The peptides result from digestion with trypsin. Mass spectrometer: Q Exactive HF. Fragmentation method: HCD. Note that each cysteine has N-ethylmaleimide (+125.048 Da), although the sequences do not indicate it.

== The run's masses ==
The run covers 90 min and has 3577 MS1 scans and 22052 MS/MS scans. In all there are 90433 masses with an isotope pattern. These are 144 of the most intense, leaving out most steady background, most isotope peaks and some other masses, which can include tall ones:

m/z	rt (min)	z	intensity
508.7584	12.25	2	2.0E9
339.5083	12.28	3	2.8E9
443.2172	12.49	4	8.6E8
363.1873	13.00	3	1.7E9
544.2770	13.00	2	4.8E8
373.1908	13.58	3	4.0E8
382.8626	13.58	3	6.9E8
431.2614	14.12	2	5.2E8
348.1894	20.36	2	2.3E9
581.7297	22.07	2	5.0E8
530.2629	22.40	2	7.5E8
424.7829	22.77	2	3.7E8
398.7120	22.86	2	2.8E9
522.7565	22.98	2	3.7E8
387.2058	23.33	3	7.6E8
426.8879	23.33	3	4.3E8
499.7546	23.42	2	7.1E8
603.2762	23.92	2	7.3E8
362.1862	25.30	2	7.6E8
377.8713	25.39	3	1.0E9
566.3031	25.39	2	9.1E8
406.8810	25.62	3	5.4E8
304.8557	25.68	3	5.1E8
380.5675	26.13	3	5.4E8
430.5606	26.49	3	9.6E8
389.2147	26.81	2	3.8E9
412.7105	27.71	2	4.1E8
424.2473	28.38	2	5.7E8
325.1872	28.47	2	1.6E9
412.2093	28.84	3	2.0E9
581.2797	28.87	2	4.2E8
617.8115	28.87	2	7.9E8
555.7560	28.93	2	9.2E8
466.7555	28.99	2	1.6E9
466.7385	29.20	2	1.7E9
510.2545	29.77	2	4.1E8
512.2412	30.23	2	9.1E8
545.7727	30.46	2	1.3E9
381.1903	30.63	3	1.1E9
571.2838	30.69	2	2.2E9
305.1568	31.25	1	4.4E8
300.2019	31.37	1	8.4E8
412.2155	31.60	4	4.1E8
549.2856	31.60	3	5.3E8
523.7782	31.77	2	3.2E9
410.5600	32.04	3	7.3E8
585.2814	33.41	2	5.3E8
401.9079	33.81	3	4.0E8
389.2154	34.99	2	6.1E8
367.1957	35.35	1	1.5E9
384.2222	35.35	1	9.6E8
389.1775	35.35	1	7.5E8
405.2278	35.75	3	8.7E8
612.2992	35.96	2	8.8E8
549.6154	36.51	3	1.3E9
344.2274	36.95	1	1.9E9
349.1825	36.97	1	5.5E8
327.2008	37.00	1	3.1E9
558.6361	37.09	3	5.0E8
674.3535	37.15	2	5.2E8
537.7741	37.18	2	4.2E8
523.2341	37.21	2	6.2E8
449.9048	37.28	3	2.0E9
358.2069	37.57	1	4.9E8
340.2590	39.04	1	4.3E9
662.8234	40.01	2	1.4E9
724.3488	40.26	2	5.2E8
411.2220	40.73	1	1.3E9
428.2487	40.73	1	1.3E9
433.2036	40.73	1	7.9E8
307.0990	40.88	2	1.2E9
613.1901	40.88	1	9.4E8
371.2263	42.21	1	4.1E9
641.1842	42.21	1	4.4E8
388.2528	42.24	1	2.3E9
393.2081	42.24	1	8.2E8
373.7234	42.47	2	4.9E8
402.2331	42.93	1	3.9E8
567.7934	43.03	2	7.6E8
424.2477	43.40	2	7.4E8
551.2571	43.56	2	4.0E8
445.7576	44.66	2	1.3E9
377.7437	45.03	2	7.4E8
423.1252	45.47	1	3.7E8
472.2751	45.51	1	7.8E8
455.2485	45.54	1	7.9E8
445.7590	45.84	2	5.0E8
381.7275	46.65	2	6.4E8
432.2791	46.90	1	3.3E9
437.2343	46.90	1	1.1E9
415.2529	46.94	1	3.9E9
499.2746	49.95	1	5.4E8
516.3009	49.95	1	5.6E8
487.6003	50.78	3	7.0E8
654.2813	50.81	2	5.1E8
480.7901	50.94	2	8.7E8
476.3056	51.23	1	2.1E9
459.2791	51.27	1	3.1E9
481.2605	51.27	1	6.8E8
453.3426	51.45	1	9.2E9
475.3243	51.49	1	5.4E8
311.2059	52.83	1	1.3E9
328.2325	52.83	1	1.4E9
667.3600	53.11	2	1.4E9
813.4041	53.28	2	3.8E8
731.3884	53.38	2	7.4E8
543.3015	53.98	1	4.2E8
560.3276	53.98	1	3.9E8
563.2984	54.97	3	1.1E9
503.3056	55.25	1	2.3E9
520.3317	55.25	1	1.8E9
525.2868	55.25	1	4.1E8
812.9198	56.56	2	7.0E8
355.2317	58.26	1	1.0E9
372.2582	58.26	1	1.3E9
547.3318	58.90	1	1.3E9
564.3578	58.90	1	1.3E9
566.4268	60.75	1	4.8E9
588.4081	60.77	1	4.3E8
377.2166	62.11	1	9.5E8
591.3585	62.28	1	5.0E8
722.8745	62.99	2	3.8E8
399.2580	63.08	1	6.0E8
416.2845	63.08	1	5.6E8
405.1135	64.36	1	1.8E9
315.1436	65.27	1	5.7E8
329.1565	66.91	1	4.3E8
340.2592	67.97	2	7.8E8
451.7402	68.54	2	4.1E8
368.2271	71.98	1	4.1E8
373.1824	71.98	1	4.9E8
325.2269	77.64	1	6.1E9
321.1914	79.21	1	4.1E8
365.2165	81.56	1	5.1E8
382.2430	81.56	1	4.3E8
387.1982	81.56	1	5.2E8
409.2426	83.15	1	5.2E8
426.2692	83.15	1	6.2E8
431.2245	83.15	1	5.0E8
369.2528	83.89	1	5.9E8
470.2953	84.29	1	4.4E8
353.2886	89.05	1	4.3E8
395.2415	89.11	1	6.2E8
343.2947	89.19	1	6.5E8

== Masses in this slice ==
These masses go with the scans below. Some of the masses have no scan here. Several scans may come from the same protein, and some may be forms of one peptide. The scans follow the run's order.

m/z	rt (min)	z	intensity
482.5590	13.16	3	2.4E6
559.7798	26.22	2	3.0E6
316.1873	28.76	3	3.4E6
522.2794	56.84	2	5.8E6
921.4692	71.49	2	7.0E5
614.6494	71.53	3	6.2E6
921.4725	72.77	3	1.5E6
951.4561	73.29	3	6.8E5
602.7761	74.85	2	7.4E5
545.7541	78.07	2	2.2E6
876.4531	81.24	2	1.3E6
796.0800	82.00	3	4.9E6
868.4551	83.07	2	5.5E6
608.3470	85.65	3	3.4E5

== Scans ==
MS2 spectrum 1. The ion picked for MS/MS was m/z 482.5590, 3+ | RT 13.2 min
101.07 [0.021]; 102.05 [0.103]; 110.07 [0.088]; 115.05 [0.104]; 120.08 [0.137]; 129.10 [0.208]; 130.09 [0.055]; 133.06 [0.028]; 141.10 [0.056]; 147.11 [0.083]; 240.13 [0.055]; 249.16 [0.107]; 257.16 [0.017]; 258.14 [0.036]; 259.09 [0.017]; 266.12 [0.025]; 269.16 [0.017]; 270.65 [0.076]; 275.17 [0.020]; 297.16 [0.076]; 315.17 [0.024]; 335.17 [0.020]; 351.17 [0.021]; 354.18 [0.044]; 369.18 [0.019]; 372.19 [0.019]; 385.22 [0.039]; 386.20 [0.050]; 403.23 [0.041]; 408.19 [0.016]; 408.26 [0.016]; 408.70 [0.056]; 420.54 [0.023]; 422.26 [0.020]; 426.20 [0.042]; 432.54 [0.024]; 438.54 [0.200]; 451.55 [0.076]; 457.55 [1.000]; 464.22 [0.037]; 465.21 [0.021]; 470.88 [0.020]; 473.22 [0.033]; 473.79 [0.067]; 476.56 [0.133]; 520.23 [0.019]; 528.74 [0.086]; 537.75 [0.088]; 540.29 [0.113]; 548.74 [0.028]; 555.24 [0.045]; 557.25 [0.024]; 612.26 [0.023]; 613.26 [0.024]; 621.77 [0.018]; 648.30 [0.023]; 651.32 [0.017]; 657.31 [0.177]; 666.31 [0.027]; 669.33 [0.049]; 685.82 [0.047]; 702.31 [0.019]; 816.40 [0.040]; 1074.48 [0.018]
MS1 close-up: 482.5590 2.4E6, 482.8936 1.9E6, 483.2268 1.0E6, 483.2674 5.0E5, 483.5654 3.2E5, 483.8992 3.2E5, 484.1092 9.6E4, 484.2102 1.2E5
Interpretation: EK[GG]EEFEHQQK (confidence 0.99)
Explained peaks:
101.07 [0.021] imm Q; 102.05 [0.103] a(1); 110.07 [0.088] imm H; 115.05 [0.104] unassigned; 120.08 [0.137] imm F; 129.10 [0.208] y(1)-H2O; 130.09 [0.055] y(1)-NH3; 133.06 [0.028] unassigned; 141.10 [0.056] unassigned; 147.11 [0.083] y(1); 240.13 [0.055] unassigned; 249.16 [0.107] unassigned; 257.16 [0.017] y(2)-H2O; 258.14 [0.036] y(2)-NH3; 259.09 [0.017] unassigned; 266.12 [0.025] unassigned; 269.16 [0.017] unassigned; 270.65 [0.076] y(4)++; 275.17 [0.020] y(2); 297.16 [0.076] unassigned; 315.17 [0.024] unassigned; 335.17 [0.020] y(5)++; 351.17 [0.021] unassigned; 354.18 [0.044] b(2)-H2O; 369.18 [0.019] unassigned; 372.19 [0.019] b(2); 385.22 [0.039] y(3)-H2O; 386.20 [0.050] y(3)-NH3; 403.23 [0.041] y(3); 408.19 [0.016] unassigned; 408.26 [0.016] unassigned; 408.70 [0.056] y(6)++; 420.54 [0.023] unassigned; 422.26 [0.020] unassigned; 426.20 [0.042] unassigned; 432.54 [0.024] unassigned; 438.54 [0.200] unassigned; 451.55 [0.076] unassigned; 457.55 [1.000] unassigned; 464.22 [0.037] y(7)-H2O++; 465.21 [0.021] unassigned; 470.88 [0.020] unassigned; 473.22 [0.033] y(7)++; 473.79 [0.067] unassigned; 476.56 [0.133] p-H2O+++; 520.23 [0.019] unassigned; 528.74 [0.086] y(8)-H2O++; 537.75 [0.088] y(8)++; 540.29 [0.113] y(4); 548.74 [0.028] unassigned; 555.24 [0.045] unassigned; 557.25 [0.024] unassigned; 612.26 [0.023] b(4)-H2O; 613.26 [0.024] unassigned; 621.77 [0.018] unassigned; 648.30 [0.023] unassigned; 651.32 [0.017] y(5)-H2O; 657.31 [0.177] unassigned; 666.31 [0.027] unassigned; 669.33 [0.049] y(5); 685.82 [0.047] unassigned; 702.31 [0.019] unassigned; 816.40 [0.040] y(6); 1074.48 [0.018] y(8)

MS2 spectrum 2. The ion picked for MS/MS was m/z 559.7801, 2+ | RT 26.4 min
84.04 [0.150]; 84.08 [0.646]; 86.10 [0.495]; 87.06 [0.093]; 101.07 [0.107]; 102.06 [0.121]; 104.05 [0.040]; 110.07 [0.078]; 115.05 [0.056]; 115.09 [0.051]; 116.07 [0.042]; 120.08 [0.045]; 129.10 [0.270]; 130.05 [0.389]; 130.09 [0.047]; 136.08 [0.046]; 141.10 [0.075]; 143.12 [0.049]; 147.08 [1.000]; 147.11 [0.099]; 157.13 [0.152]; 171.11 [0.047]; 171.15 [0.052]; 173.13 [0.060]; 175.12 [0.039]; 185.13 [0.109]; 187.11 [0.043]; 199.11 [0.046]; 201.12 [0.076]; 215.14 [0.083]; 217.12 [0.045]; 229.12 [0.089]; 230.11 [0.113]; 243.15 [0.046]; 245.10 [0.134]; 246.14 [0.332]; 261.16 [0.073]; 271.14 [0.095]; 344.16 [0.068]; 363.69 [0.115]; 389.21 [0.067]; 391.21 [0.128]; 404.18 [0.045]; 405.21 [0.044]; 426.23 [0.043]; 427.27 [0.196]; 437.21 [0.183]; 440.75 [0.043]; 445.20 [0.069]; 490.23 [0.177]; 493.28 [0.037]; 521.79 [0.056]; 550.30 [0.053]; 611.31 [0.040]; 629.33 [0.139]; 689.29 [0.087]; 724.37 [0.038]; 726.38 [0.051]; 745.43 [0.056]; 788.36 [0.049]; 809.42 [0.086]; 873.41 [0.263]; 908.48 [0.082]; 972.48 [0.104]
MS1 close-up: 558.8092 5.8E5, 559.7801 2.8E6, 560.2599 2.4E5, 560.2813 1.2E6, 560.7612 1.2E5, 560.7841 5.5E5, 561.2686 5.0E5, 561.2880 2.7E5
Interpretation: LAK[GG]SDPM[Oxidation]VQ (confidence 0.98)
Explained peaks:
84.04 [0.150] imm Q-NH3; 84.08 [0.646] unassigned; 86.10 [0.495] imm L/I; 87.06 [0.093] unassigned; 101.07 [0.107] imm Q; 102.06 [0.121] unassigned; 104.05 [0.040] imm M; 110.07 [0.078] unassigned; 115.05 [0.056] unassigned; 115.09 [0.051] unassigned; 116.07 [0.042] unassigned; 120.08 [0.045] unassigned; 129.10 [0.270] unassigned; 130.05 [0.389] y(1)-NH3; 130.09 [0.047] unassigned; 136.08 [0.046] unassigned; 141.10 [0.075] unassigned; 143.12 [0.049] unassigned; 147.08 [1.000] y(1); 147.11 [0.099] unassigned; 157.13 [0.152] a(2); 171.11 [0.047] unassigned; 171.15 [0.052] unassigned; 173.13 [0.060] unassigned; 175.12 [0.039] unassigned; 185.13 [0.109] b(2); 187.11 [0.043] unassigned; 199.11 [0.046] unassigned; 201.12 [0.076] unassigned; 215.14 [0.083] unassigned; 217.12 [0.045] unassigned; 229.12 [0.089] y(2)-NH3; 230.11 [0.113] unassigned; 243.15 [0.046] unassigned; 245.10 [0.134] PM[Oxidation] internal; 246.14 [0.332] y(2); 261.16 [0.073] unassigned; 271.14 [0.095] unassigned; 344.16 [0.068] PM[Oxidation]V internal; 363.69 [0.115] b(6)++; 389.21 [0.067] unassigned; 391.21 [0.128] unassigned; 404.18 [0.045] unassigned; 405.21 [0.044] unassigned; 426.23 [0.043] y(4)-CH4SO; 427.27 [0.196] b(3); 437.21 [0.183] b(7)++; 440.75 [0.043] unassigned; 445.20 [0.069] K[GG]SD internal; 490.23 [0.177] y(4); 493.28 [0.037] unassigned; 521.79 [0.056] unassigned; 550.30 [0.053] unassigned; 611.31 [0.040] b(5)-H2O; 629.33 [0.139] b(5); 689.29 [0.087] unassigned; 724.37 [0.038] unassigned; 726.38 [0.051] b(6); 745.43 [0.056] unassigned; 788.36 [0.049] unassigned; 809.42 [0.086] b(7)-CH4SO; 873.41 [0.263] b(7); 908.48 [0.082] b(8)-CH4SO; 972.48 [0.104] b(8)

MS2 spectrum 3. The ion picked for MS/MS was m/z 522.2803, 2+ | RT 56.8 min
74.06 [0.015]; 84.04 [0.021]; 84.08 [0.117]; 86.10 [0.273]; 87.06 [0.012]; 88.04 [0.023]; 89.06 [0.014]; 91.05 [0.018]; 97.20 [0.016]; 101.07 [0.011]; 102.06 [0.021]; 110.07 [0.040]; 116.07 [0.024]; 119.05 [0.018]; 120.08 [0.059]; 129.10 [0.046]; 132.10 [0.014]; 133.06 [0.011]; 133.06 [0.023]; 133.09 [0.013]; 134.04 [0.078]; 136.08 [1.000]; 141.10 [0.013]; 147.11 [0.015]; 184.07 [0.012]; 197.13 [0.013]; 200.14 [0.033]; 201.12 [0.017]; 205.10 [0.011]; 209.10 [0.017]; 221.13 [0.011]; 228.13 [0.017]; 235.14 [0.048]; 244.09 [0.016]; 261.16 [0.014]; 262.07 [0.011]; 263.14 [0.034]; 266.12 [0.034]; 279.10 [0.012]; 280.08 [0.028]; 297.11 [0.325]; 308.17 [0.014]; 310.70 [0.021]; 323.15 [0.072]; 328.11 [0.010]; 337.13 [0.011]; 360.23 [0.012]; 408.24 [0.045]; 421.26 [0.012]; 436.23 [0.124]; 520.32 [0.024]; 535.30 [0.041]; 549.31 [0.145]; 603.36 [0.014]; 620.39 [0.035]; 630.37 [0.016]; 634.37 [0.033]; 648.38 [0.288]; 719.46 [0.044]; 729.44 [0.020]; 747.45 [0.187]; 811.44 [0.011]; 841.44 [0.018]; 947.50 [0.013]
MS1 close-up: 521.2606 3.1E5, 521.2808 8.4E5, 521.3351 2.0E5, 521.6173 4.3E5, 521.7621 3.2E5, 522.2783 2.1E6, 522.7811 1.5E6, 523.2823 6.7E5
Interpretation: GAHGIIVVYD (confidence 0.99)
Explained peaks:
74.06 [0.015] unassigned; 84.04 [0.021] unassigned; 84.08 [0.117] unassigned; 86.10 [0.273] imm L/I; 87.06 [0.012] unassigned; 88.04 [0.023] imm D; 89.06 [0.014] unassigned; 91.05 [0.018] unassigned; 97.20 [0.016] unassigned; 101.07 [0.011] a(2); 102.06 [0.021] unassigned; 110.07 [0.040] imm H; 116.07 [0.024] unassigned; 119.05 [0.018] unassigned; 120.08 [0.059] unassigned; 129.10 [0.046] unassigned; 132.10 [0.014] unassigned; 133.06 [0.011] unassigned; 133.06 [0.023] unassigned; 133.09 [0.013] unassigned; 134.04 [0.078] y(1); 136.08 [1.000] imm Y; 141.10 [0.013] unassigned; 147.11 [0.015] unassigned; 184.07 [0.012] unassigned; 197.13 [0.013] unassigned; 200.14 [0.033] unassigned; 201.12 [0.017] unassigned; 205.10 [0.011] unassigned; 209.10 [0.017] AH internal; 221.13 [0.011] unassigned; 228.13 [0.017] unassigned; 235.14 [0.048] VY-CO internal; 244.09 [0.016] unassigned; 261.16 [0.014] unassigned; 262.07 [0.011] unassigned; 263.14 [0.034] VY internal; 266.12 [0.034] b(3); 279.10 [0.012] y(2)-H2O; 280.08 [0.028] unassigned; 297.11 [0.325] y(2); 308.17 [0.014] HGI internal; 310.70 [0.021] unassigned; 323.15 [0.072] b(4); 328.11 [0.010] unassigned; 337.13 [0.011] unassigned; 360.23 [0.012] unassigned; 408.24 [0.045] a(5); 421.26 [0.012] HGII internal; 436.23 [0.124] b(5); 520.32 [0.024] unassigned; 535.30 [0.041] unassigned; 549.31 [0.145] b(6); 603.36 [0.014] unassigned; 620.39 [0.035] a(7); 630.37 [0.016] b(7)-H2O; 634.37 [0.033] unassigned; 648.38 [0.288] b(7); 719.46 [0.044] a(8); 729.44 [0.020] b(8)-H2O; 747.45 [0.187] b(8); 811.44 [0.011] unassigned; 841.44 [0.018] unassigned; 947.50 [0.013] unassigned

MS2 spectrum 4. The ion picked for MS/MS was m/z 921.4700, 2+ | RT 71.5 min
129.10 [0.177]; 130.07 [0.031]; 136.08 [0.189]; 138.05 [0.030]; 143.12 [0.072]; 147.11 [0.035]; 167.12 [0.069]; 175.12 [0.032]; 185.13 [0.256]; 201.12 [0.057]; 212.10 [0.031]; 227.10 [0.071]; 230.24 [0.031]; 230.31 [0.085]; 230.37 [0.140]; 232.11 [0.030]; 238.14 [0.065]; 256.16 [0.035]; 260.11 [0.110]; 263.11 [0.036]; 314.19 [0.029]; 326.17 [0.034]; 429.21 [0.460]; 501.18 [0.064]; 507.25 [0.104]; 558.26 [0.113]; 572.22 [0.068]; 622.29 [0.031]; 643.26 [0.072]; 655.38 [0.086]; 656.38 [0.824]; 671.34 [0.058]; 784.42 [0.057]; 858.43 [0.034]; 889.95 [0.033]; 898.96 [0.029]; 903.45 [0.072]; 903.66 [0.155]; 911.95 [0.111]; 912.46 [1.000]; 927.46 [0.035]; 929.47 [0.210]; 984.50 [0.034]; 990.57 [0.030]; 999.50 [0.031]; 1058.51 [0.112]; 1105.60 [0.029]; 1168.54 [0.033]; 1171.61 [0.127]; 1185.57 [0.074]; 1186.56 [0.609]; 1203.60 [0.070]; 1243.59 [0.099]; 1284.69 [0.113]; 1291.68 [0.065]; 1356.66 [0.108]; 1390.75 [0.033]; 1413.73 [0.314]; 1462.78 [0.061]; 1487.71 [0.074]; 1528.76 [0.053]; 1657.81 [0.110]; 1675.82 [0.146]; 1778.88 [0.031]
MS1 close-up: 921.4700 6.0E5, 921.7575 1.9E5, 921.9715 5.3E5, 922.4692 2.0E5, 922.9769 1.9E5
Interpretation: R[Label:13C(6)15N(4)]FDEILEASDGIMVAR[Label:13C(6)15N(4)] (confidence 0.99)
Explained peaks:
129.10 [0.177] unassigned; 130.07 [0.031] unassigned; 136.08 [0.189] unassigned; 138.05 [0.030] unassigned; 143.12 [0.072] unassigned; 147.11 [0.035] unassigned; 167.12 [0.069] y(1)-H2O; 175.12 [0.032] unassigned; 185.13 [0.256] y(1); 201.12 [0.057] unassigned; 212.10 [0.031] unassigned; 227.10 [0.071] unassigned; 230.24 [0.031] unassigned; 230.31 [0.085] unassigned; 230.37 [0.140] unassigned; 232.11 [0.030] unassigned; 238.14 [0.065] unassigned; 256.16 [0.035] y(2); 260.11 [0.110] unassigned; 263.11 [0.036] unassigned; 314.19 [0.029] b(2); 326.17 [0.034] unassigned; 429.21 [0.460] b(3); 501.18 [0.064] unassigned; 507.25 [0.104] unassigned; 558.26 [0.113] b(4); 572.22 [0.068] unassigned; 622.29 [0.031] b(11)++; 643.26 [0.072] unassigned; 655.38 [0.086] unassigned; 656.38 [0.824] y(6); 671.34 [0.058] b(5); 784.42 [0.057] b(6); 858.43 [0.034] y(8); 889.95 [0.033] unassigned; 898.96 [0.029] unassigned; 903.45 [0.072] unassigned; 903.66 [0.155] unassigned; 911.95 [0.111] unassigned; 912.46 [1.000] p-H2O++; 927.46 [0.035] unassigned; 929.47 [0.210] y(9); 984.50 [0.034] b(8); 990.57 [0.030] unassigned; 999.50 [0.031] unassigned; 1058.51 [0.112] y(10); 1105.60 [0.029] unassigned; 1168.54 [0.033] b(10)-H2O; 1171.61 [0.127] y(11); 1185.57 [0.074] unassigned; 1186.56 [0.609] b(10); 1203.60 [0.070] unassigned; 1243.59 [0.099] b(11); 1284.69 [0.113] y(12); 1291.68 [0.065] unassigned; 1356.66 [0.108] b(12); 1390.75 [0.033] unassigned; 1413.73 [0.314] y(13); 1462.78 [0.061] unassigned; 1487.71 [0.074] b(13); 1528.76 [0.053] y(14); 1657.81 [0.110] b(15); 1675.82 [0.146] y(15); 1778.88 [0.031] unassigned

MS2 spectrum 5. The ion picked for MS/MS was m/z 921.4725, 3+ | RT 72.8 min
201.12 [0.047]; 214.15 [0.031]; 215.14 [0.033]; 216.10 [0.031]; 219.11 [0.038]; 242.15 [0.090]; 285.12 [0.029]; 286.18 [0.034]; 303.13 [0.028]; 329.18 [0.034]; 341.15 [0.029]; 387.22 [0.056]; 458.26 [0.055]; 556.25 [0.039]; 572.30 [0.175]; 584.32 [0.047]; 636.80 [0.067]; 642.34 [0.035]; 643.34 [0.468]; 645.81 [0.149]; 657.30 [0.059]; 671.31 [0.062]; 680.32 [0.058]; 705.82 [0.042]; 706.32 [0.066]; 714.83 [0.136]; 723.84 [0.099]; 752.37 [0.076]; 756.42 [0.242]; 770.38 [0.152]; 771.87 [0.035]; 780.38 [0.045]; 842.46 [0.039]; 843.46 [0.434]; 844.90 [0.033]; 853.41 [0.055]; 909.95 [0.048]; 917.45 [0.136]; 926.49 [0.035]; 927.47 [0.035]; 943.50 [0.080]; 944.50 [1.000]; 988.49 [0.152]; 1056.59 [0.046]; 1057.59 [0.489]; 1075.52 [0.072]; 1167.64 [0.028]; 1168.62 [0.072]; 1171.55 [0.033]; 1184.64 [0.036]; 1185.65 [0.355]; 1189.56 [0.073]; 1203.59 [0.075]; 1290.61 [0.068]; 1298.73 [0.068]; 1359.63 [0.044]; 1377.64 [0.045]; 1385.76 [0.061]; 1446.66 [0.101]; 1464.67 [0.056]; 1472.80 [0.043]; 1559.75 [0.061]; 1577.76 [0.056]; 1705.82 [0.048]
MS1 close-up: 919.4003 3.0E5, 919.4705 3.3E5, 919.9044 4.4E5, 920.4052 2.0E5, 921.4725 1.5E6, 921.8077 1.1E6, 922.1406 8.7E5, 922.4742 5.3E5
Interpretation: FAAEHTIFASNTSSLQITSIANATTR[Label:13C(6)15N(4)] (confidence 0.99)
Explained peaks:
201.12 [0.047] SL internal; 214.15 [0.031] LQ-CO internal; 215.14 [0.033] TI internal; 216.10 [0.031] NT internal; 219.11 [0.038] b(2); 242.15 [0.090] LQ internal; 285.12 [0.029] SNT-H2O internal; 286.18 [0.034] y(2); 303.13 [0.028] SNT internal; 329.18 [0.034] SLQ internal; 341.15 [0.029] unassigned; 387.22 [0.056] y(3); 458.26 [0.055] y(4); 556.25 [0.039] b(5); 572.30 [0.175] y(5); 584.32 [0.047] y(11)-H2O++; 636.80 [0.067] b(12)-H2O++; 642.34 [0.035] unassigned; 643.34 [0.468] y(6); 645.81 [0.149] b(12)++; 657.30 [0.059] b(6); 671.31 [0.062] unassigned; 680.32 [0.058] b(13)-H2O++; 705.82 [0.042] unassigned; 706.32 [0.066] unassigned; 714.83 [0.136] unassigned; 723.84 [0.099] b(14)-H2O++; 752.37 [0.076] b(7)-H2O; 756.42 [0.242] y(7); 770.38 [0.152] b(7); 771.87 [0.035] unassigned; 780.38 [0.045] b(15)-H2O++; 842.46 [0.039] unassigned; 843.46 [0.434] y(8); 844.90 [0.033] b(16)-NH3++; 853.41 [0.055] b(16)++; 909.95 [0.048] b(17)++; 917.45 [0.136] b(8); 926.49 [0.035] y(9)-H2O; 927.47 [0.035] y(9)-NH3; 943.50 [0.080] unassigned; 944.50 [1.000] y(9); 988.49 [0.152] b(9); 1056.59 [0.046] unassigned; 1057.59 [0.489] y(10); 1075.52 [0.072] b(10); 1167.64 [0.028] y(11)-H2O; 1168.62 [0.072] y(11)-NH3; 1171.55 [0.033] b(11)-H2O; 1184.64 [0.036] unassigned; 1185.65 [0.355] y(11); 1189.56 [0.073] b(11); 1203.59 [0.075] unassigned; 1290.61 [0.068] b(12); 1298.73 [0.068] y(12); 1359.63 [0.044] b(13)-H2O; 1377.64 [0.045] b(13); 1385.76 [0.061] y(13); 1446.66 [0.101] b(14)-H2O; 1464.67 [0.056] b(14); 1472.80 [0.043] y(14); 1559.75 [0.061] b(15)-H2O; 1577.76 [0.056] b(15); 1705.82 [0.048] b(16)

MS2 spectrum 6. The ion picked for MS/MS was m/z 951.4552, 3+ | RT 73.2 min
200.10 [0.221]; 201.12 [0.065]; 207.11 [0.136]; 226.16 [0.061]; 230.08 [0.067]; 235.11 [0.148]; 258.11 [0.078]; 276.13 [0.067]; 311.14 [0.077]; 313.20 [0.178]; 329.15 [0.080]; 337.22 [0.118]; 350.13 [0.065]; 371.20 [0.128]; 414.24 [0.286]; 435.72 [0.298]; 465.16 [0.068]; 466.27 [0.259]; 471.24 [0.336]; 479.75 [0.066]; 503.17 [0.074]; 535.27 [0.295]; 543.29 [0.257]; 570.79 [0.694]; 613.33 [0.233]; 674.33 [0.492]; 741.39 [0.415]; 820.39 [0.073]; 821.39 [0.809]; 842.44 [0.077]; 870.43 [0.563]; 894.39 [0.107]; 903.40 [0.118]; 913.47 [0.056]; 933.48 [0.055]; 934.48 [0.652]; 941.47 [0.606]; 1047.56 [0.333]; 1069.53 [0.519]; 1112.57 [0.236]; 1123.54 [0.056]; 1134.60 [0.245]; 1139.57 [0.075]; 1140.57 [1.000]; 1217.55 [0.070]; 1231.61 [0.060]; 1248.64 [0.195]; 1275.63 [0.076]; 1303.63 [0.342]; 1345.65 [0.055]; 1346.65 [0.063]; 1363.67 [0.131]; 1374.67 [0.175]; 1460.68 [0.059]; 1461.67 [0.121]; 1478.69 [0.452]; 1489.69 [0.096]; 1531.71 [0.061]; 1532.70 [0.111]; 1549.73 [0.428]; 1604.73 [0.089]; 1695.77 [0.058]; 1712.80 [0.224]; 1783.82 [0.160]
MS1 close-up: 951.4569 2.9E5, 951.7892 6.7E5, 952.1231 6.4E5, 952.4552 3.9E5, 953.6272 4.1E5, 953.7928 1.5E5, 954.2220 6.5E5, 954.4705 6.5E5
Interpretation: R[Label:13C(6)15N(4)]AVEFQEAQAYADDNSLLFMETSAK[Label:13C(6)15N(2)] (confidence 0.99)
Explained peaks:
200.10 [0.221] AQ internal; 201.12 [0.065] SL internal; 207.11 [0.136] AY-CO internal; 226.16 [0.061] y(2); 230.08 [0.067] DN internal; 235.11 [0.148] AY internal; 258.11 [0.078] QE internal; 276.13 [0.067] FQ internal; 311.14 [0.077] QEA-H2O internal; 313.20 [0.178] y(3); 329.15 [0.080] QEA internal; 337.22 [0.118] b(3); 350.13 [0.065] YAD internal; 371.20 [0.128] b(6)++; 414.24 [0.286] y(4); 435.72 [0.298] b(7)++; 465.16 [0.068] YADD internal; 466.27 [0.259] b(4); 471.24 [0.336] b(8)++; 479.75 [0.066] unassigned; 503.17 [0.074] unassigned; 535.27 [0.295] b(9)++; 543.29 [0.257] y(5); 570.79 [0.694] b(10)++; 613.33 [0.233] b(5); 674.33 [0.492] y(6); 741.39 [0.415] b(6); 820.39 [0.073] unassigned; 821.39 [0.809] y(7); 842.44 [0.077] a(7); 870.43 [0.563] b(7); 894.39 [0.107] b(16)-H2O++; 903.40 [0.118] b(16)++; 913.47 [0.056] a(8); 933.48 [0.055] unassigned; 934.48 [0.652] y(8); 941.47 [0.606] b(8); 1047.56 [0.333] y(9); 1069.53 [0.519] b(9); 1112.57 [0.236] a(10); 1123.54 [0.056] b(10)-NH3; 1134.60 [0.245] y(10); 1139.57 [0.075] unassigned; 1140.57 [1.000] b(10); 1217.55 [0.070] unassigned; 1231.61 [0.060] y(11)-NH3; 1248.64 [0.195] y(11); 1275.63 [0.076] a(11); 1303.63 [0.342] b(11); 1345.65 [0.055] y(12)-H2O; 1346.65 [0.063] y(12)-H2O M+1; 1363.67 [0.131] y(12); 1374.67 [0.175] b(12); 1460.68 [0.059] y(13)-H2O; 1461.67 [0.121] y(13)-NH3; 1478.69 [0.452] y(13); 1489.69 [0.096] b(13); 1531.71 [0.061] y(14)-H2O; 1532.70 [0.111] y(14)-NH3; 1549.73 [0.428] y(14); 1604.73 [0.089] b(14); 1695.77 [0.058] y(15)-NH3; 1712.80 [0.224] y(15); 1783.82 [0.160] y(16)

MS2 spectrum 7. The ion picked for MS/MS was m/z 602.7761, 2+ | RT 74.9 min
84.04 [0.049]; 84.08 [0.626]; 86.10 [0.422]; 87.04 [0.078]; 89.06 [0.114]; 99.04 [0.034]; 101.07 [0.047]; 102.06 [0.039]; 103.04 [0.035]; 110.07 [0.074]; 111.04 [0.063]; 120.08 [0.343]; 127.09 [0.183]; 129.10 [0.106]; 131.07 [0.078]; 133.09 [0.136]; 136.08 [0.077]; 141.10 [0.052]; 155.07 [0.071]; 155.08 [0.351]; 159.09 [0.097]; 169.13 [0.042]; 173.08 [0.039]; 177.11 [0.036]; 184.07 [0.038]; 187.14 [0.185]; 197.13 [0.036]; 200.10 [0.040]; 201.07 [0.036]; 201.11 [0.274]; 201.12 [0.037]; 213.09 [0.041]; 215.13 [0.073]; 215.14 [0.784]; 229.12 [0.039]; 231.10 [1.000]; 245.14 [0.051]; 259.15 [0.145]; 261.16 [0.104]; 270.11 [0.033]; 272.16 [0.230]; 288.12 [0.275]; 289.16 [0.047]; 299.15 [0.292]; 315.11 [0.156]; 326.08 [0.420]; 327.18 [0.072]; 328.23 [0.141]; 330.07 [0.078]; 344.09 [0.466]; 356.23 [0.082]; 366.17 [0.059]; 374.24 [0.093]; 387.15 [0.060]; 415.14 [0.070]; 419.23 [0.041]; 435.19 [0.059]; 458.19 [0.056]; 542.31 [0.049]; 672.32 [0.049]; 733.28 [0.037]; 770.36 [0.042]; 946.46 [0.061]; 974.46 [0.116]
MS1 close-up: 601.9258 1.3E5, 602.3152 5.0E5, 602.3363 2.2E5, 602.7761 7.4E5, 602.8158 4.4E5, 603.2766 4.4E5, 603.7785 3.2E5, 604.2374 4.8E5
Interpretation: K[GG]IWCFGPD (confidence 0.99)
Explained peaks:
84.04 [0.049] unassigned; 84.08 [0.626] unassigned; 86.10 [0.422] imm L/I; 87.04 [0.078] unassigned; 89.06 [0.114] unassigned; 99.04 [0.034] unassigned; 101.07 [0.047] unassigned; 102.06 [0.039] unassigned; 103.04 [0.035] unassigned; 110.07 [0.074] unassigned; 111.04 [0.063] unassigned; 120.08 [0.343] imm F; 127.09 [0.183] unassigned; 129.10 [0.106] unassigned; 131.07 [0.078] unassigned; 133.09 [0.136] unassigned; 136.08 [0.077] unassigned; 141.10 [0.052] unassigned; 155.07 [0.071] unassigned; 155.08 [0.351] unassigned; 159.09 [0.097] imm W; 169.13 [0.042] unassigned; 173.08 [0.039] unassigned; 177.11 [0.036] unassigned; 184.07 [0.038] unassigned; 187.14 [0.185] unassigned; 197.13 [0.036] unassigned; 200.10 [0.040] unassigned; 201.07 [0.036] unassigned; 201.11 [0.274] unassigned; 201.12 [0.037] unassigned; 213.09 [0.041] y(2)-H2O; 215.13 [0.073] unassigned; 215.14 [0.784] unassigned; 229.12 [0.039] unassigned; 231.10 [1.000] y(2); 245.14 [0.051] unassigned; 259.15 [0.145] unassigned; 261.16 [0.104] unassigned; 270.11 [0.033] y(3)-H2O; 272.16 [0.230] unassigned; 288.12 [0.275] y(3); 289.16 [0.047] unassigned; 299.15 [0.292] unassigned; 315.11 [0.156] unassigned; 326.08 [0.420] unassigned; 327.18 [0.072] unassigned; 328.23 [0.141] a(2); 330.07 [0.078] unassigned; 344.09 [0.466] unassigned; 356.23 [0.082] b(2); 366.17 [0.059] unassigned; 374.24 [0.093] unassigned; 387.15 [0.060] unassigned; 415.14 [0.070] unassigned; 419.23 [0.041] unassigned; 435.19 [0.059] y(4); 458.19 [0.056] unassigned; 542.31 [0.049] b(3); 672.32 [0.049] unassigned; 733.28 [0.037] unassigned; 770.36 [0.042] b(4); 946.46 [0.061] a(6); 974.46 [0.116] b(6)

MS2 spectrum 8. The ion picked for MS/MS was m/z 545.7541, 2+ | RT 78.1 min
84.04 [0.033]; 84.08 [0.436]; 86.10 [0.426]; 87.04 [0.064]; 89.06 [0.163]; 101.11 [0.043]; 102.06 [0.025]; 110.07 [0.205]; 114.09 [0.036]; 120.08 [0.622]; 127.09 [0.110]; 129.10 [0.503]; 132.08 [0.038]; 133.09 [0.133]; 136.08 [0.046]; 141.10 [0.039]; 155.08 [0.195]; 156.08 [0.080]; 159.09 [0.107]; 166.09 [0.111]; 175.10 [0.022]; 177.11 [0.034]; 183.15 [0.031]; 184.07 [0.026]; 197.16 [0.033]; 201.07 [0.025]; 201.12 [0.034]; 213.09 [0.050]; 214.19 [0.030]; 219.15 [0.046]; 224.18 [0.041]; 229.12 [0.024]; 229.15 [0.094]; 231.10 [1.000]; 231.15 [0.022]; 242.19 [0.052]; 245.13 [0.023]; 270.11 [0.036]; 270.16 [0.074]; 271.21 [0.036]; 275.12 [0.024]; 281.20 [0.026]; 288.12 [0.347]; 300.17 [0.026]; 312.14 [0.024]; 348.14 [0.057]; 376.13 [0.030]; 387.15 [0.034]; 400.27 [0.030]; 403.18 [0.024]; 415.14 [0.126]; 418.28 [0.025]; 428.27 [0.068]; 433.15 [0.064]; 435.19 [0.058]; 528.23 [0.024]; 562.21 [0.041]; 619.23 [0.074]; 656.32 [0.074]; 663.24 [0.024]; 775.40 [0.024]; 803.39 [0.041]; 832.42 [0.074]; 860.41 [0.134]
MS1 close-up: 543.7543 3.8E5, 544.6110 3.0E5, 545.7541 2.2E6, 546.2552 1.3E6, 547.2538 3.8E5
Relative to scan 7, the neutral mass is about 114.04 Da lighter. The peaks in common include that scan's y(2), y(3) and y(4). Moved by the same mass: that scan's b(2) to 242.19, b(3) to 428.27, b(4) to 656.32, b(6) to 860.41.
Interpretation: KIWCFGPD (confidence 0.99)
Explained peaks:
84.04 [0.033] unassigned; 84.08 [0.436] imm K-NH3; 86.10 [0.426] imm L/I; 87.04 [0.064] unassigned; 89.06 [0.163] unassigned; 101.11 [0.043] a(1); 102.06 [0.025] unassigned; 110.07 [0.205] unassigned; 114.09 [0.036] unassigned; 120.08 [0.622] imm F; 127.09 [0.110] GP-CO internal; 129.10 [0.503] unassigned; 132.08 [0.038] unassigned; 133.09 [0.133] unassigned; 136.08 [0.046] unassigned; 141.10 [0.039] unassigned; 155.08 [0.195] GP internal; 156.08 [0.080] unassigned; 159.09 [0.107] imm W; 166.09 [0.111] unassigned; 175.10 [0.022] unassigned; 177.11 [0.034] unassigned; 183.15 [0.031] unassigned; 184.07 [0.026] unassigned; 197.16 [0.033] unassigned; 201.07 [0.025] unassigned; 201.12 [0.034] unassigned; 213.09 [0.050] y(2)-H2O; 214.19 [0.030] a(2); 219.15 [0.046] unassigned; 224.18 [0.041] b(2)-H2O; 229.12 [0.024] unassigned; 229.15 [0.094] unassigned; 231.10 [1.000] y(2); 231.15 [0.022] unassigned; 242.19 [0.052] b(2); 245.13 [0.023] unassigned; 270.11 [0.036] y(3)-H2O; 270.16 [0.074] unassigned; 271.21 [0.036] unassigned; 275.12 [0.024] unassigned; 281.20 [0.026] unassigned; 288.12 [0.347] y(3); 300.17 [0.026] IW internal; 312.14 [0.024] unassigned; 348.14 [0.057] CF-CO internal; 376.13 [0.030] CF internal; 387.15 [0.034] WC-CO internal; 400.27 [0.030] a(3); 403.18 [0.024] unassigned; 415.14 [0.126] WC internal; 418.28 [0.025] unassigned; 428.27 [0.068] b(3); 433.15 [0.064] CFG internal; 435.19 [0.058] y(4); 528.23 [0.024] IWC internal; 562.21 [0.041] WCF internal; 619.23 [0.074] WCFG internal; 656.32 [0.074] b(4); 663.24 [0.024] y(5); 775.40 [0.024] a(5); 803.39 [0.041] b(5); 832.42 [0.074] a(6); 860.41 [0.134] b(6)

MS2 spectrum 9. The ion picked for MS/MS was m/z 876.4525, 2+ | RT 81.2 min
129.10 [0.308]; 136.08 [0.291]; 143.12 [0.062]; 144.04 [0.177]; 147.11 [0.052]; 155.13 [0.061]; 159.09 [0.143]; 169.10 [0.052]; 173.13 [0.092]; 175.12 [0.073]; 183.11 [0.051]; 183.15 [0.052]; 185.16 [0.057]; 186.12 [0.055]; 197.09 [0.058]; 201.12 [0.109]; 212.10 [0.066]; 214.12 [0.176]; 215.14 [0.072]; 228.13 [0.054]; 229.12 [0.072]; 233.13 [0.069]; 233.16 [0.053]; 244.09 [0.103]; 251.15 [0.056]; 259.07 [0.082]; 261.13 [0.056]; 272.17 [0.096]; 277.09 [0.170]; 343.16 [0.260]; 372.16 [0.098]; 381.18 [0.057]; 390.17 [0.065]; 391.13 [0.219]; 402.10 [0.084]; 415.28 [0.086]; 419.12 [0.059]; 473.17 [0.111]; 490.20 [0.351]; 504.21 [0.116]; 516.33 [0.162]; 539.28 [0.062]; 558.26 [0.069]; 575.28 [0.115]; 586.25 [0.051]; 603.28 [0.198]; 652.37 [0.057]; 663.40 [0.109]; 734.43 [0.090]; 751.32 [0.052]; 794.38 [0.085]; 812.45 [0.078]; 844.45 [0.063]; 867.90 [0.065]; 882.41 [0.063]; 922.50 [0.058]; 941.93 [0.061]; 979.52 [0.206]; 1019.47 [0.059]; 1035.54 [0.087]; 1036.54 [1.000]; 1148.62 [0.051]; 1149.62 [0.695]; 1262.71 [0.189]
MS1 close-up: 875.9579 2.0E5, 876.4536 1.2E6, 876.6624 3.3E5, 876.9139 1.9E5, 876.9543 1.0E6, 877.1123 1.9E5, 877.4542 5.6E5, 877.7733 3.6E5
Interpretation: VNEM[Oxidation]IIGGGMAFTFLK[Label:13C(6)15N(2)] (confidence 0.99)
Explained peaks:
129.10 [0.308] unassigned; 136.08 [0.291] unassigned; 143.12 [0.062] unassigned; 144.04 [0.177] unassigned; 147.11 [0.052] unassigned; 155.13 [0.061] y(1); 159.09 [0.143] unassigned; 169.10 [0.052] unassigned; 173.13 [0.092] unassigned; 175.12 [0.073] unassigned; 183.11 [0.051] unassigned; 183.15 [0.052] unassigned; 185.16 [0.057] unassigned; 186.12 [0.055] a(2); 197.09 [0.058] b(2)-NH3; 201.12 [0.109] unassigned; 212.10 [0.066] unassigned; 214.12 [0.176] b(2); 215.14 [0.072] unassigned; 228.13 [0.054] IGG internal; 229.12 [0.072] unassigned; 233.13 [0.069] M[Oxidation]I-CO internal; 233.16 [0.053] unassigned; 244.09 [0.103] NE internal; 251.15 [0.056] unassigned; 259.07 [0.082] EM[Oxidation]-H2O internal; 261.13 [0.056] M[Oxidation]I internal; 272.17 [0.096] unassigned; 277.09 [0.170] EM[Oxidation] internal; 343.16 [0.260] b(3); 372.16 [0.098] EM[Oxidation]I-H2O internal; 381.18 [0.057] unassigned; 390.17 [0.065] EM[Oxidation]I internal; 391.13 [0.219] NEM[Oxidation] internal; 402.10 [0.084] unassigned; 415.28 [0.086] y(3); 419.12 [0.059] unassigned; 473.17 [0.111] b(4)-NH3; 490.20 [0.351] b(4); 504.21 [0.116] NEM[Oxidation]I internal; 516.33 [0.162] y(4); 539.28 [0.062] b(5)-CH4SO; 558.26 [0.069] unassigned; 575.28 [0.115] a(5); 586.25 [0.051] b(5)-NH3; 603.28 [0.198] b(5); 652.37 [0.057] b(6)-CH4SO; 663.40 [0.109] y(5); 734.43 [0.090] y(6); 751.32 [0.052] unassigned; 794.38 [0.085] unassigned; 812.45 [0.078] unassigned; 844.45 [0.063] p-CH4SO++; 867.90 [0.065] unassigned; 882.41 [0.063] unassigned; 922.50 [0.058] y(8); 941.93 [0.061] unassigned; 979.52 [0.206] y(9); 1019.47 [0.059] unassigned; 1035.54 [0.087] unassigned; 1036.54 [1.000] y(10); 1148.62 [0.051] unassigned; 1149.62 [0.695] y(11); 1262.71 [0.189] y(12)

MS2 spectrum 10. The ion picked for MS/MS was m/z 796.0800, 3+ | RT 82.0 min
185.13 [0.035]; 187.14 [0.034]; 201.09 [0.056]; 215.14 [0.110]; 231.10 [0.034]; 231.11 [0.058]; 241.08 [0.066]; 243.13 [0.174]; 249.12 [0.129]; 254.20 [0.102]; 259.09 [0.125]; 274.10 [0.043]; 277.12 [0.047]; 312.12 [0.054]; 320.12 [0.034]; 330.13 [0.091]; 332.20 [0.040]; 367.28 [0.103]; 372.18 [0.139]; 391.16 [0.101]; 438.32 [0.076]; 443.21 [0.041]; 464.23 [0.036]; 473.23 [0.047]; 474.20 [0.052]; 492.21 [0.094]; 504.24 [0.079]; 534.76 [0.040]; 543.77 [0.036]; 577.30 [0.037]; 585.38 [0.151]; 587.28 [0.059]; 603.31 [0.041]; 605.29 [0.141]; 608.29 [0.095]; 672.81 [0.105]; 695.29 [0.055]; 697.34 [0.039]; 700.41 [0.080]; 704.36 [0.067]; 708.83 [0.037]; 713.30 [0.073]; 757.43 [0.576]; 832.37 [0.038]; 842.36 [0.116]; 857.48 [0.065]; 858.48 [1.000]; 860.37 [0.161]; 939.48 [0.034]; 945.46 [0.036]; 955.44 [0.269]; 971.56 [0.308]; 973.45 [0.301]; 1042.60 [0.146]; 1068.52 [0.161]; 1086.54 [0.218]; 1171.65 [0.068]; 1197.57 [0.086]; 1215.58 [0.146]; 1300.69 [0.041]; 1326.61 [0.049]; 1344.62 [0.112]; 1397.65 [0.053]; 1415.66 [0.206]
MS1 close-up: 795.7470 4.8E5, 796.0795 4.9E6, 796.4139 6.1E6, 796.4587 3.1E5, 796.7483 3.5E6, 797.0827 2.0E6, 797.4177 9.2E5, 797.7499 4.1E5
Interpretation: EFNGQHFILEEAITGDFALVK[Label:13C(6)15N(2)] (confidence 0.99)
Explained peaks:
185.13 [0.035] AI internal; 187.14 [0.034] IT-CO internal; 201.09 [0.056] EA internal; 215.14 [0.110] IT internal; 231.10 [0.034] EE-CO internal; 231.11 [0.058] unassigned; 241.08 [0.066] EE-H2O internal; 243.13 [0.174] LE internal; 249.12 [0.129] a(2); 254.20 [0.102] y(2); 259.09 [0.125] EE internal; 274.10 [0.043] TGD internal; 277.12 [0.047] b(2); 312.12 [0.054] EEA-H2O internal; 320.12 [0.034] GDF internal; 330.13 [0.091] EEA internal; 332.20 [0.040] FAL internal; 367.28 [0.103] y(3); 372.18 [0.139] LEE internal; 391.16 [0.101] b(3); 438.32 [0.076] y(4); 443.21 [0.041] LEEA internal; 464.23 [0.036] unassigned; 473.23 [0.047] unassigned; 474.20 [0.052] unassigned; 492.21 [0.094] unassigned; 504.24 [0.079] unassigned; 534.76 [0.040] b(9)-H2O++; 543.77 [0.036] b(9)++; 577.30 [0.037] unassigned; 585.38 [0.151] y(5); 587.28 [0.059] unassigned; 603.31 [0.041] unassigned; 605.29 [0.141] unassigned; 608.29 [0.095] b(10)++; 672.81 [0.105] b(11)++; 695.29 [0.055] b(6)-H2O; 697.34 [0.039] unassigned; 700.41 [0.080] y(6); 704.36 [0.067] unassigned; 708.83 [0.037] unassigned; 713.30 [0.073] b(6); 757.43 [0.576] y(7); 832.37 [0.038] a(7); 842.36 [0.116] b(7)-H2O; 857.48 [0.065] unassigned; 858.48 [1.000] y(8); 860.37 [0.161] b(7); 939.48 [0.034] unassigned; 945.46 [0.036] a(8); 955.44 [0.269] b(8)-H2O; 971.56 [0.308] y(9); 973.45 [0.301] b(8); 1042.60 [0.146] y(10); 1068.52 [0.161] b(9)-H2O; 1086.54 [0.218] b(9); 1171.65 [0.068] y(11); 1197.57 [0.086] b(10)-H2O; 1215.58 [0.146] b(10); 1300.69 [0.041] y(12); 1326.61 [0.049] b(11)-H2O; 1344.62 [0.112] b(11); 1397.65 [0.053] b(12)-H2O; 1415.66 [0.206] b(12)

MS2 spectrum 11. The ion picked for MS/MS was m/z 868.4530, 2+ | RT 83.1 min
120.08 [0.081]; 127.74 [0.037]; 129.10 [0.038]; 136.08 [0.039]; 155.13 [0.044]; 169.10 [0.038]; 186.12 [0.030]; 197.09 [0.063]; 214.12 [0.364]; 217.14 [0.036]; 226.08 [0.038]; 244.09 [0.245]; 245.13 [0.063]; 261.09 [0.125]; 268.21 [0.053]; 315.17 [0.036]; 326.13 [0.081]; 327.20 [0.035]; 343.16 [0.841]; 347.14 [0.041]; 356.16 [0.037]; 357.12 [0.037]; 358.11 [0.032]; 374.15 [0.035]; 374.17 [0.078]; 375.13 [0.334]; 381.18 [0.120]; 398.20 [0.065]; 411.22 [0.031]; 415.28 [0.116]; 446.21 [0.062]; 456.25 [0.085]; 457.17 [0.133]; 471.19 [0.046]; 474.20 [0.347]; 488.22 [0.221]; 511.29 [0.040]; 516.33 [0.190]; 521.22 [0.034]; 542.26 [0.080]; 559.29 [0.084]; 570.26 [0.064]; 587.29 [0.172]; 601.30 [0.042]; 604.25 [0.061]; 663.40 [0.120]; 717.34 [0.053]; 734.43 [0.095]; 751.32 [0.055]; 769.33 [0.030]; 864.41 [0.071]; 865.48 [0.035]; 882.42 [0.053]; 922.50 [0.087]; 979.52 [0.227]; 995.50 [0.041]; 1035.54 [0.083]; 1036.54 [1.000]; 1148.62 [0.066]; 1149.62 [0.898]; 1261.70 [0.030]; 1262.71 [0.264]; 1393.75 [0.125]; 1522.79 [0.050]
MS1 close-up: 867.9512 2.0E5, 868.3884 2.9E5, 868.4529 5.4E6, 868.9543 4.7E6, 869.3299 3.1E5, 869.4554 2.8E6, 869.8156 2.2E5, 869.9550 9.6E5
Compared with scan 9, the neutral mass is about 16.00 Da lighter. Recurring here: scan 9's y(4), y(5), y(6), y(8), y(9), y(10), y(11) and y(12). Shifted by that mass: that scan's b(4) to 474.20, b(5) to 587.29.
Interpretation: VNEMIIGGGMAFTFLK[Label:13C(6)15N(2)] (confidence 0.99)
Explained peaks:
120.08 [0.081] imm F; 127.74 [0.037] unassigned; 129.10 [0.038] unassigned; 136.08 [0.039] unassigned; 155.13 [0.044] y(1); 169.10 [0.038] unassigned; 186.12 [0.030] a(2); 197.09 [0.063] b(2)-NH3; 214.12 [0.364] b(2); 217.14 [0.036] MI-CO internal; 226.08 [0.038] NE-H2O internal; 244.09 [0.245] NE internal; 245.13 [0.063] MI internal; 261.09 [0.125] EM internal; 268.21 [0.053] y(2); 315.17 [0.036] a(3); 326.13 [0.081] b(3)-NH3; 327.20 [0.035] unassigned; 343.16 [0.841] b(3); 347.14 [0.041] unassigned; 356.16 [0.037] EMI-H2O internal; 357.12 [0.037] NEM-H2O internal; 358.11 [0.032] unassigned; 374.15 [0.035] unassigned; 374.17 [0.078] EMI internal; 375.13 [0.334] NEM internal; 381.18 [0.120] unassigned; 398.20 [0.065] unassigned; 411.22 [0.031] unassigned; 415.28 [0.116] y(3); 446.21 [0.062] a(4); 456.25 [0.085] unassigned; 457.17 [0.133] b(4)-NH3; 471.19 [0.046] unassigned; 474.20 [0.347] b(4); 488.22 [0.221] NEMI internal; 511.29 [0.040] unassigned; 516.33 [0.190] y(4); 521.22 [0.034] unassigned; 542.26 [0.080] unassigned; 559.29 [0.084] a(5); 570.26 [0.064] b(5)-NH3; 587.29 [0.172] b(5); 601.30 [0.042] unassigned; 604.25 [0.061] unassigned; 663.40 [0.120] y(5); 717.34 [0.053] unassigned; 734.43 [0.095] y(6); 751.32 [0.055] unassigned; 769.33 [0.030] unassigned; 864.41 [0.071] unassigned; 865.48 [0.035] y(7); 882.42 [0.053] unassigned; 922.50 [0.087] y(8); 979.52 [0.227] y(9); 995.50 [0.041] unassigned; 1035.54 [0.083] unassigned; 1036.54 [1.000] y(10); 1148.62 [0.066] unassigned; 1149.62 [0.898] y(11); 1261.70 [0.030] unassigned; 1262.71 [0.264] y(12); 1393.75 [0.125] y(13); 1522.79 [0.050] y(14)

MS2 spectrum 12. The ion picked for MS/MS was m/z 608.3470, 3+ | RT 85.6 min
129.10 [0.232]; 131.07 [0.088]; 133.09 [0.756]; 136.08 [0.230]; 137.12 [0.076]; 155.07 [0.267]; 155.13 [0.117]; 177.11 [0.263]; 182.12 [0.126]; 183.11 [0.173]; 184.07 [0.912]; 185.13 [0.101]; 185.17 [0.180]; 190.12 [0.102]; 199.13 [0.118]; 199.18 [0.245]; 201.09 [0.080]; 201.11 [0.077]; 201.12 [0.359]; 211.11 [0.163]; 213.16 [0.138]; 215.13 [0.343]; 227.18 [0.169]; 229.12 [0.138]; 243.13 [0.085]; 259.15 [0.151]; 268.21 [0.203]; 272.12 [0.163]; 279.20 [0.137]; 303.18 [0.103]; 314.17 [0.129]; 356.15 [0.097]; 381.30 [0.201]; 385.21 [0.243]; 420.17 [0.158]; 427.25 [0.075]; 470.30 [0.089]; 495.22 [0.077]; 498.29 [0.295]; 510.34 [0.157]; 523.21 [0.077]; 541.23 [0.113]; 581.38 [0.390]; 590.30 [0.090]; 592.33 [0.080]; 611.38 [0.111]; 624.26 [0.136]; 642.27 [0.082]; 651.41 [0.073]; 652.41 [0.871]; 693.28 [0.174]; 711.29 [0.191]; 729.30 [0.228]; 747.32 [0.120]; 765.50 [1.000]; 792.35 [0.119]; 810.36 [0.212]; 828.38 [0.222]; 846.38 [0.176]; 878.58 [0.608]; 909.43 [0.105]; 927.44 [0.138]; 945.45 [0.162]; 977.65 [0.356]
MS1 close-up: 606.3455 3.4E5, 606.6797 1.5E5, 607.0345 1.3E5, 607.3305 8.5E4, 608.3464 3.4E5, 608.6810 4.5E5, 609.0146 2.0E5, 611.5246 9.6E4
Interpretation: EVGDGTTSVVIIAAELLK[Label:13C(6)15N(2)] (confidence 0.99)
Explained peaks:
129.10 [0.232] unassigned; 131.07 [0.088] unassigned; 133.09 [0.756] unassigned; 136.08 [0.230] unassigned; 137.12 [0.076] y(1)-H2O; 155.07 [0.267] unassigned; 155.13 [0.117] y(1); 177.11 [0.263] unassigned; 182.12 [0.126] unassigned; 183.11 [0.173] unassigned; 184.07 [0.912] unassigned; 185.13 [0.101] IA internal; 185.17 [0.180] VI-CO internal; 190.12 [0.102] unassigned; 199.13 [0.118] unassigned; 199.18 [0.245] II-CO internal; 201.09 [0.080] AE internal; 201.11 [0.077] unassigned; 201.12 [0.359] a(2); 211.11 [0.163] b(2)-H2O; 213.16 [0.138] VI internal; 215.13 [0.343] unassigned; 227.18 [0.169] II internal; 229.12 [0.138] b(2); 243.13 [0.085] EL internal; 259.15 [0.151] unassigned; 268.21 [0.203] y(2); 272.12 [0.163] VGD internal; 279.20 [0.137] unassigned; 303.18 [0.103] unassigned; 314.17 [0.129] AEL internal; 356.15 [0.097] unassigned; 381.30 [0.201] y(3); 385.21 [0.243] IAAE internal; 420.17 [0.158] unassigned; 427.25 [0.075] AELL internal; 470.30 [0.089] unassigned; 495.22 [0.077] unassigned; 498.29 [0.295] unassigned; 510.34 [0.157] y(4); 523.21 [0.077] unassigned; 541.23 [0.113] b(6)-H2O; 581.38 [0.390] y(5); 590.30 [0.090] unassigned; 592.33 [0.080] unassigned; 611.38 [0.111] unassigned; 624.26 [0.136] unassigned; 642.27 [0.082] b(7)-H2O; 651.41 [0.073] unassigned; 652.41 [0.871] y(6); 693.28 [0.174] unassigned; 711.29 [0.191] unassigned; 729.30 [0.228] b(8)-H2O; 747.32 [0.120] b(8); 765.50 [1.000] y(7); 792.35 [0.119] unassigned; 810.36 [0.212] unassigned; 828.38 [0.222] b(9)-H2O; 846.38 [0.176] b(9); 878.58 [0.608] y(8); 909.43 [0.105] unassigned; 927.44 [0.138] b(10)-H2O; 945.45 [0.162] b(10); 977.65 [0.356] y(9)

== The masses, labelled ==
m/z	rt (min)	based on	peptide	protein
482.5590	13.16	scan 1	EK[GG]EEFEHQQK	hsp-1
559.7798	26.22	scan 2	LAK[GG]SDPM[Oxidation]VQ	eef-2
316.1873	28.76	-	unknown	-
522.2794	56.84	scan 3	GAHGIIVVYD	rab-1
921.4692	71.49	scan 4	R[Label:13C(6)15N(4)]FDEILEASDGIMVAR[Label:13C(6)15N(4)]	-
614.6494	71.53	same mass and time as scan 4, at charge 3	R[Label:13C(6)15N(4)]FDEILEASDGIMVAR[Label:13C(6)15N(4)]	-
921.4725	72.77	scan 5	FAAEHTIFASNTSSLQITSIANATTR[Label:13C(6)15N(4)]	-
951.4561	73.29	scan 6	R[Label:13C(6)15N(4)]AVEFQEAQAYADDNSLLFMETSAK[Label:13C(6)15N(2)]	-
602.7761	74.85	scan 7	K[GG]IWCFGPD	eef-2
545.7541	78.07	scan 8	KIWCFGPD	eef-2
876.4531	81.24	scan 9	VNEM[Oxidation]IIGGGMAFTFLK[Label:13C(6)15N(2)]	-
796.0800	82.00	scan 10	EFNGQHFILEEAITGDFALVK[Label:13C(6)15N(2)]	-
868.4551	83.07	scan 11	VNEMIIGGGMAFTFLK[Label:13C(6)15N(2)]	-
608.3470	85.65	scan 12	EVGDGTTSVVIIAAELLK[Label:13C(6)15N(2)]	-

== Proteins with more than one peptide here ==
- Scans 2, 7 and 8: 2 peptides of Elongation factor 2 (eef-2, P29691). These scans cover residues 521-529 and 642-649 of its 852 residues.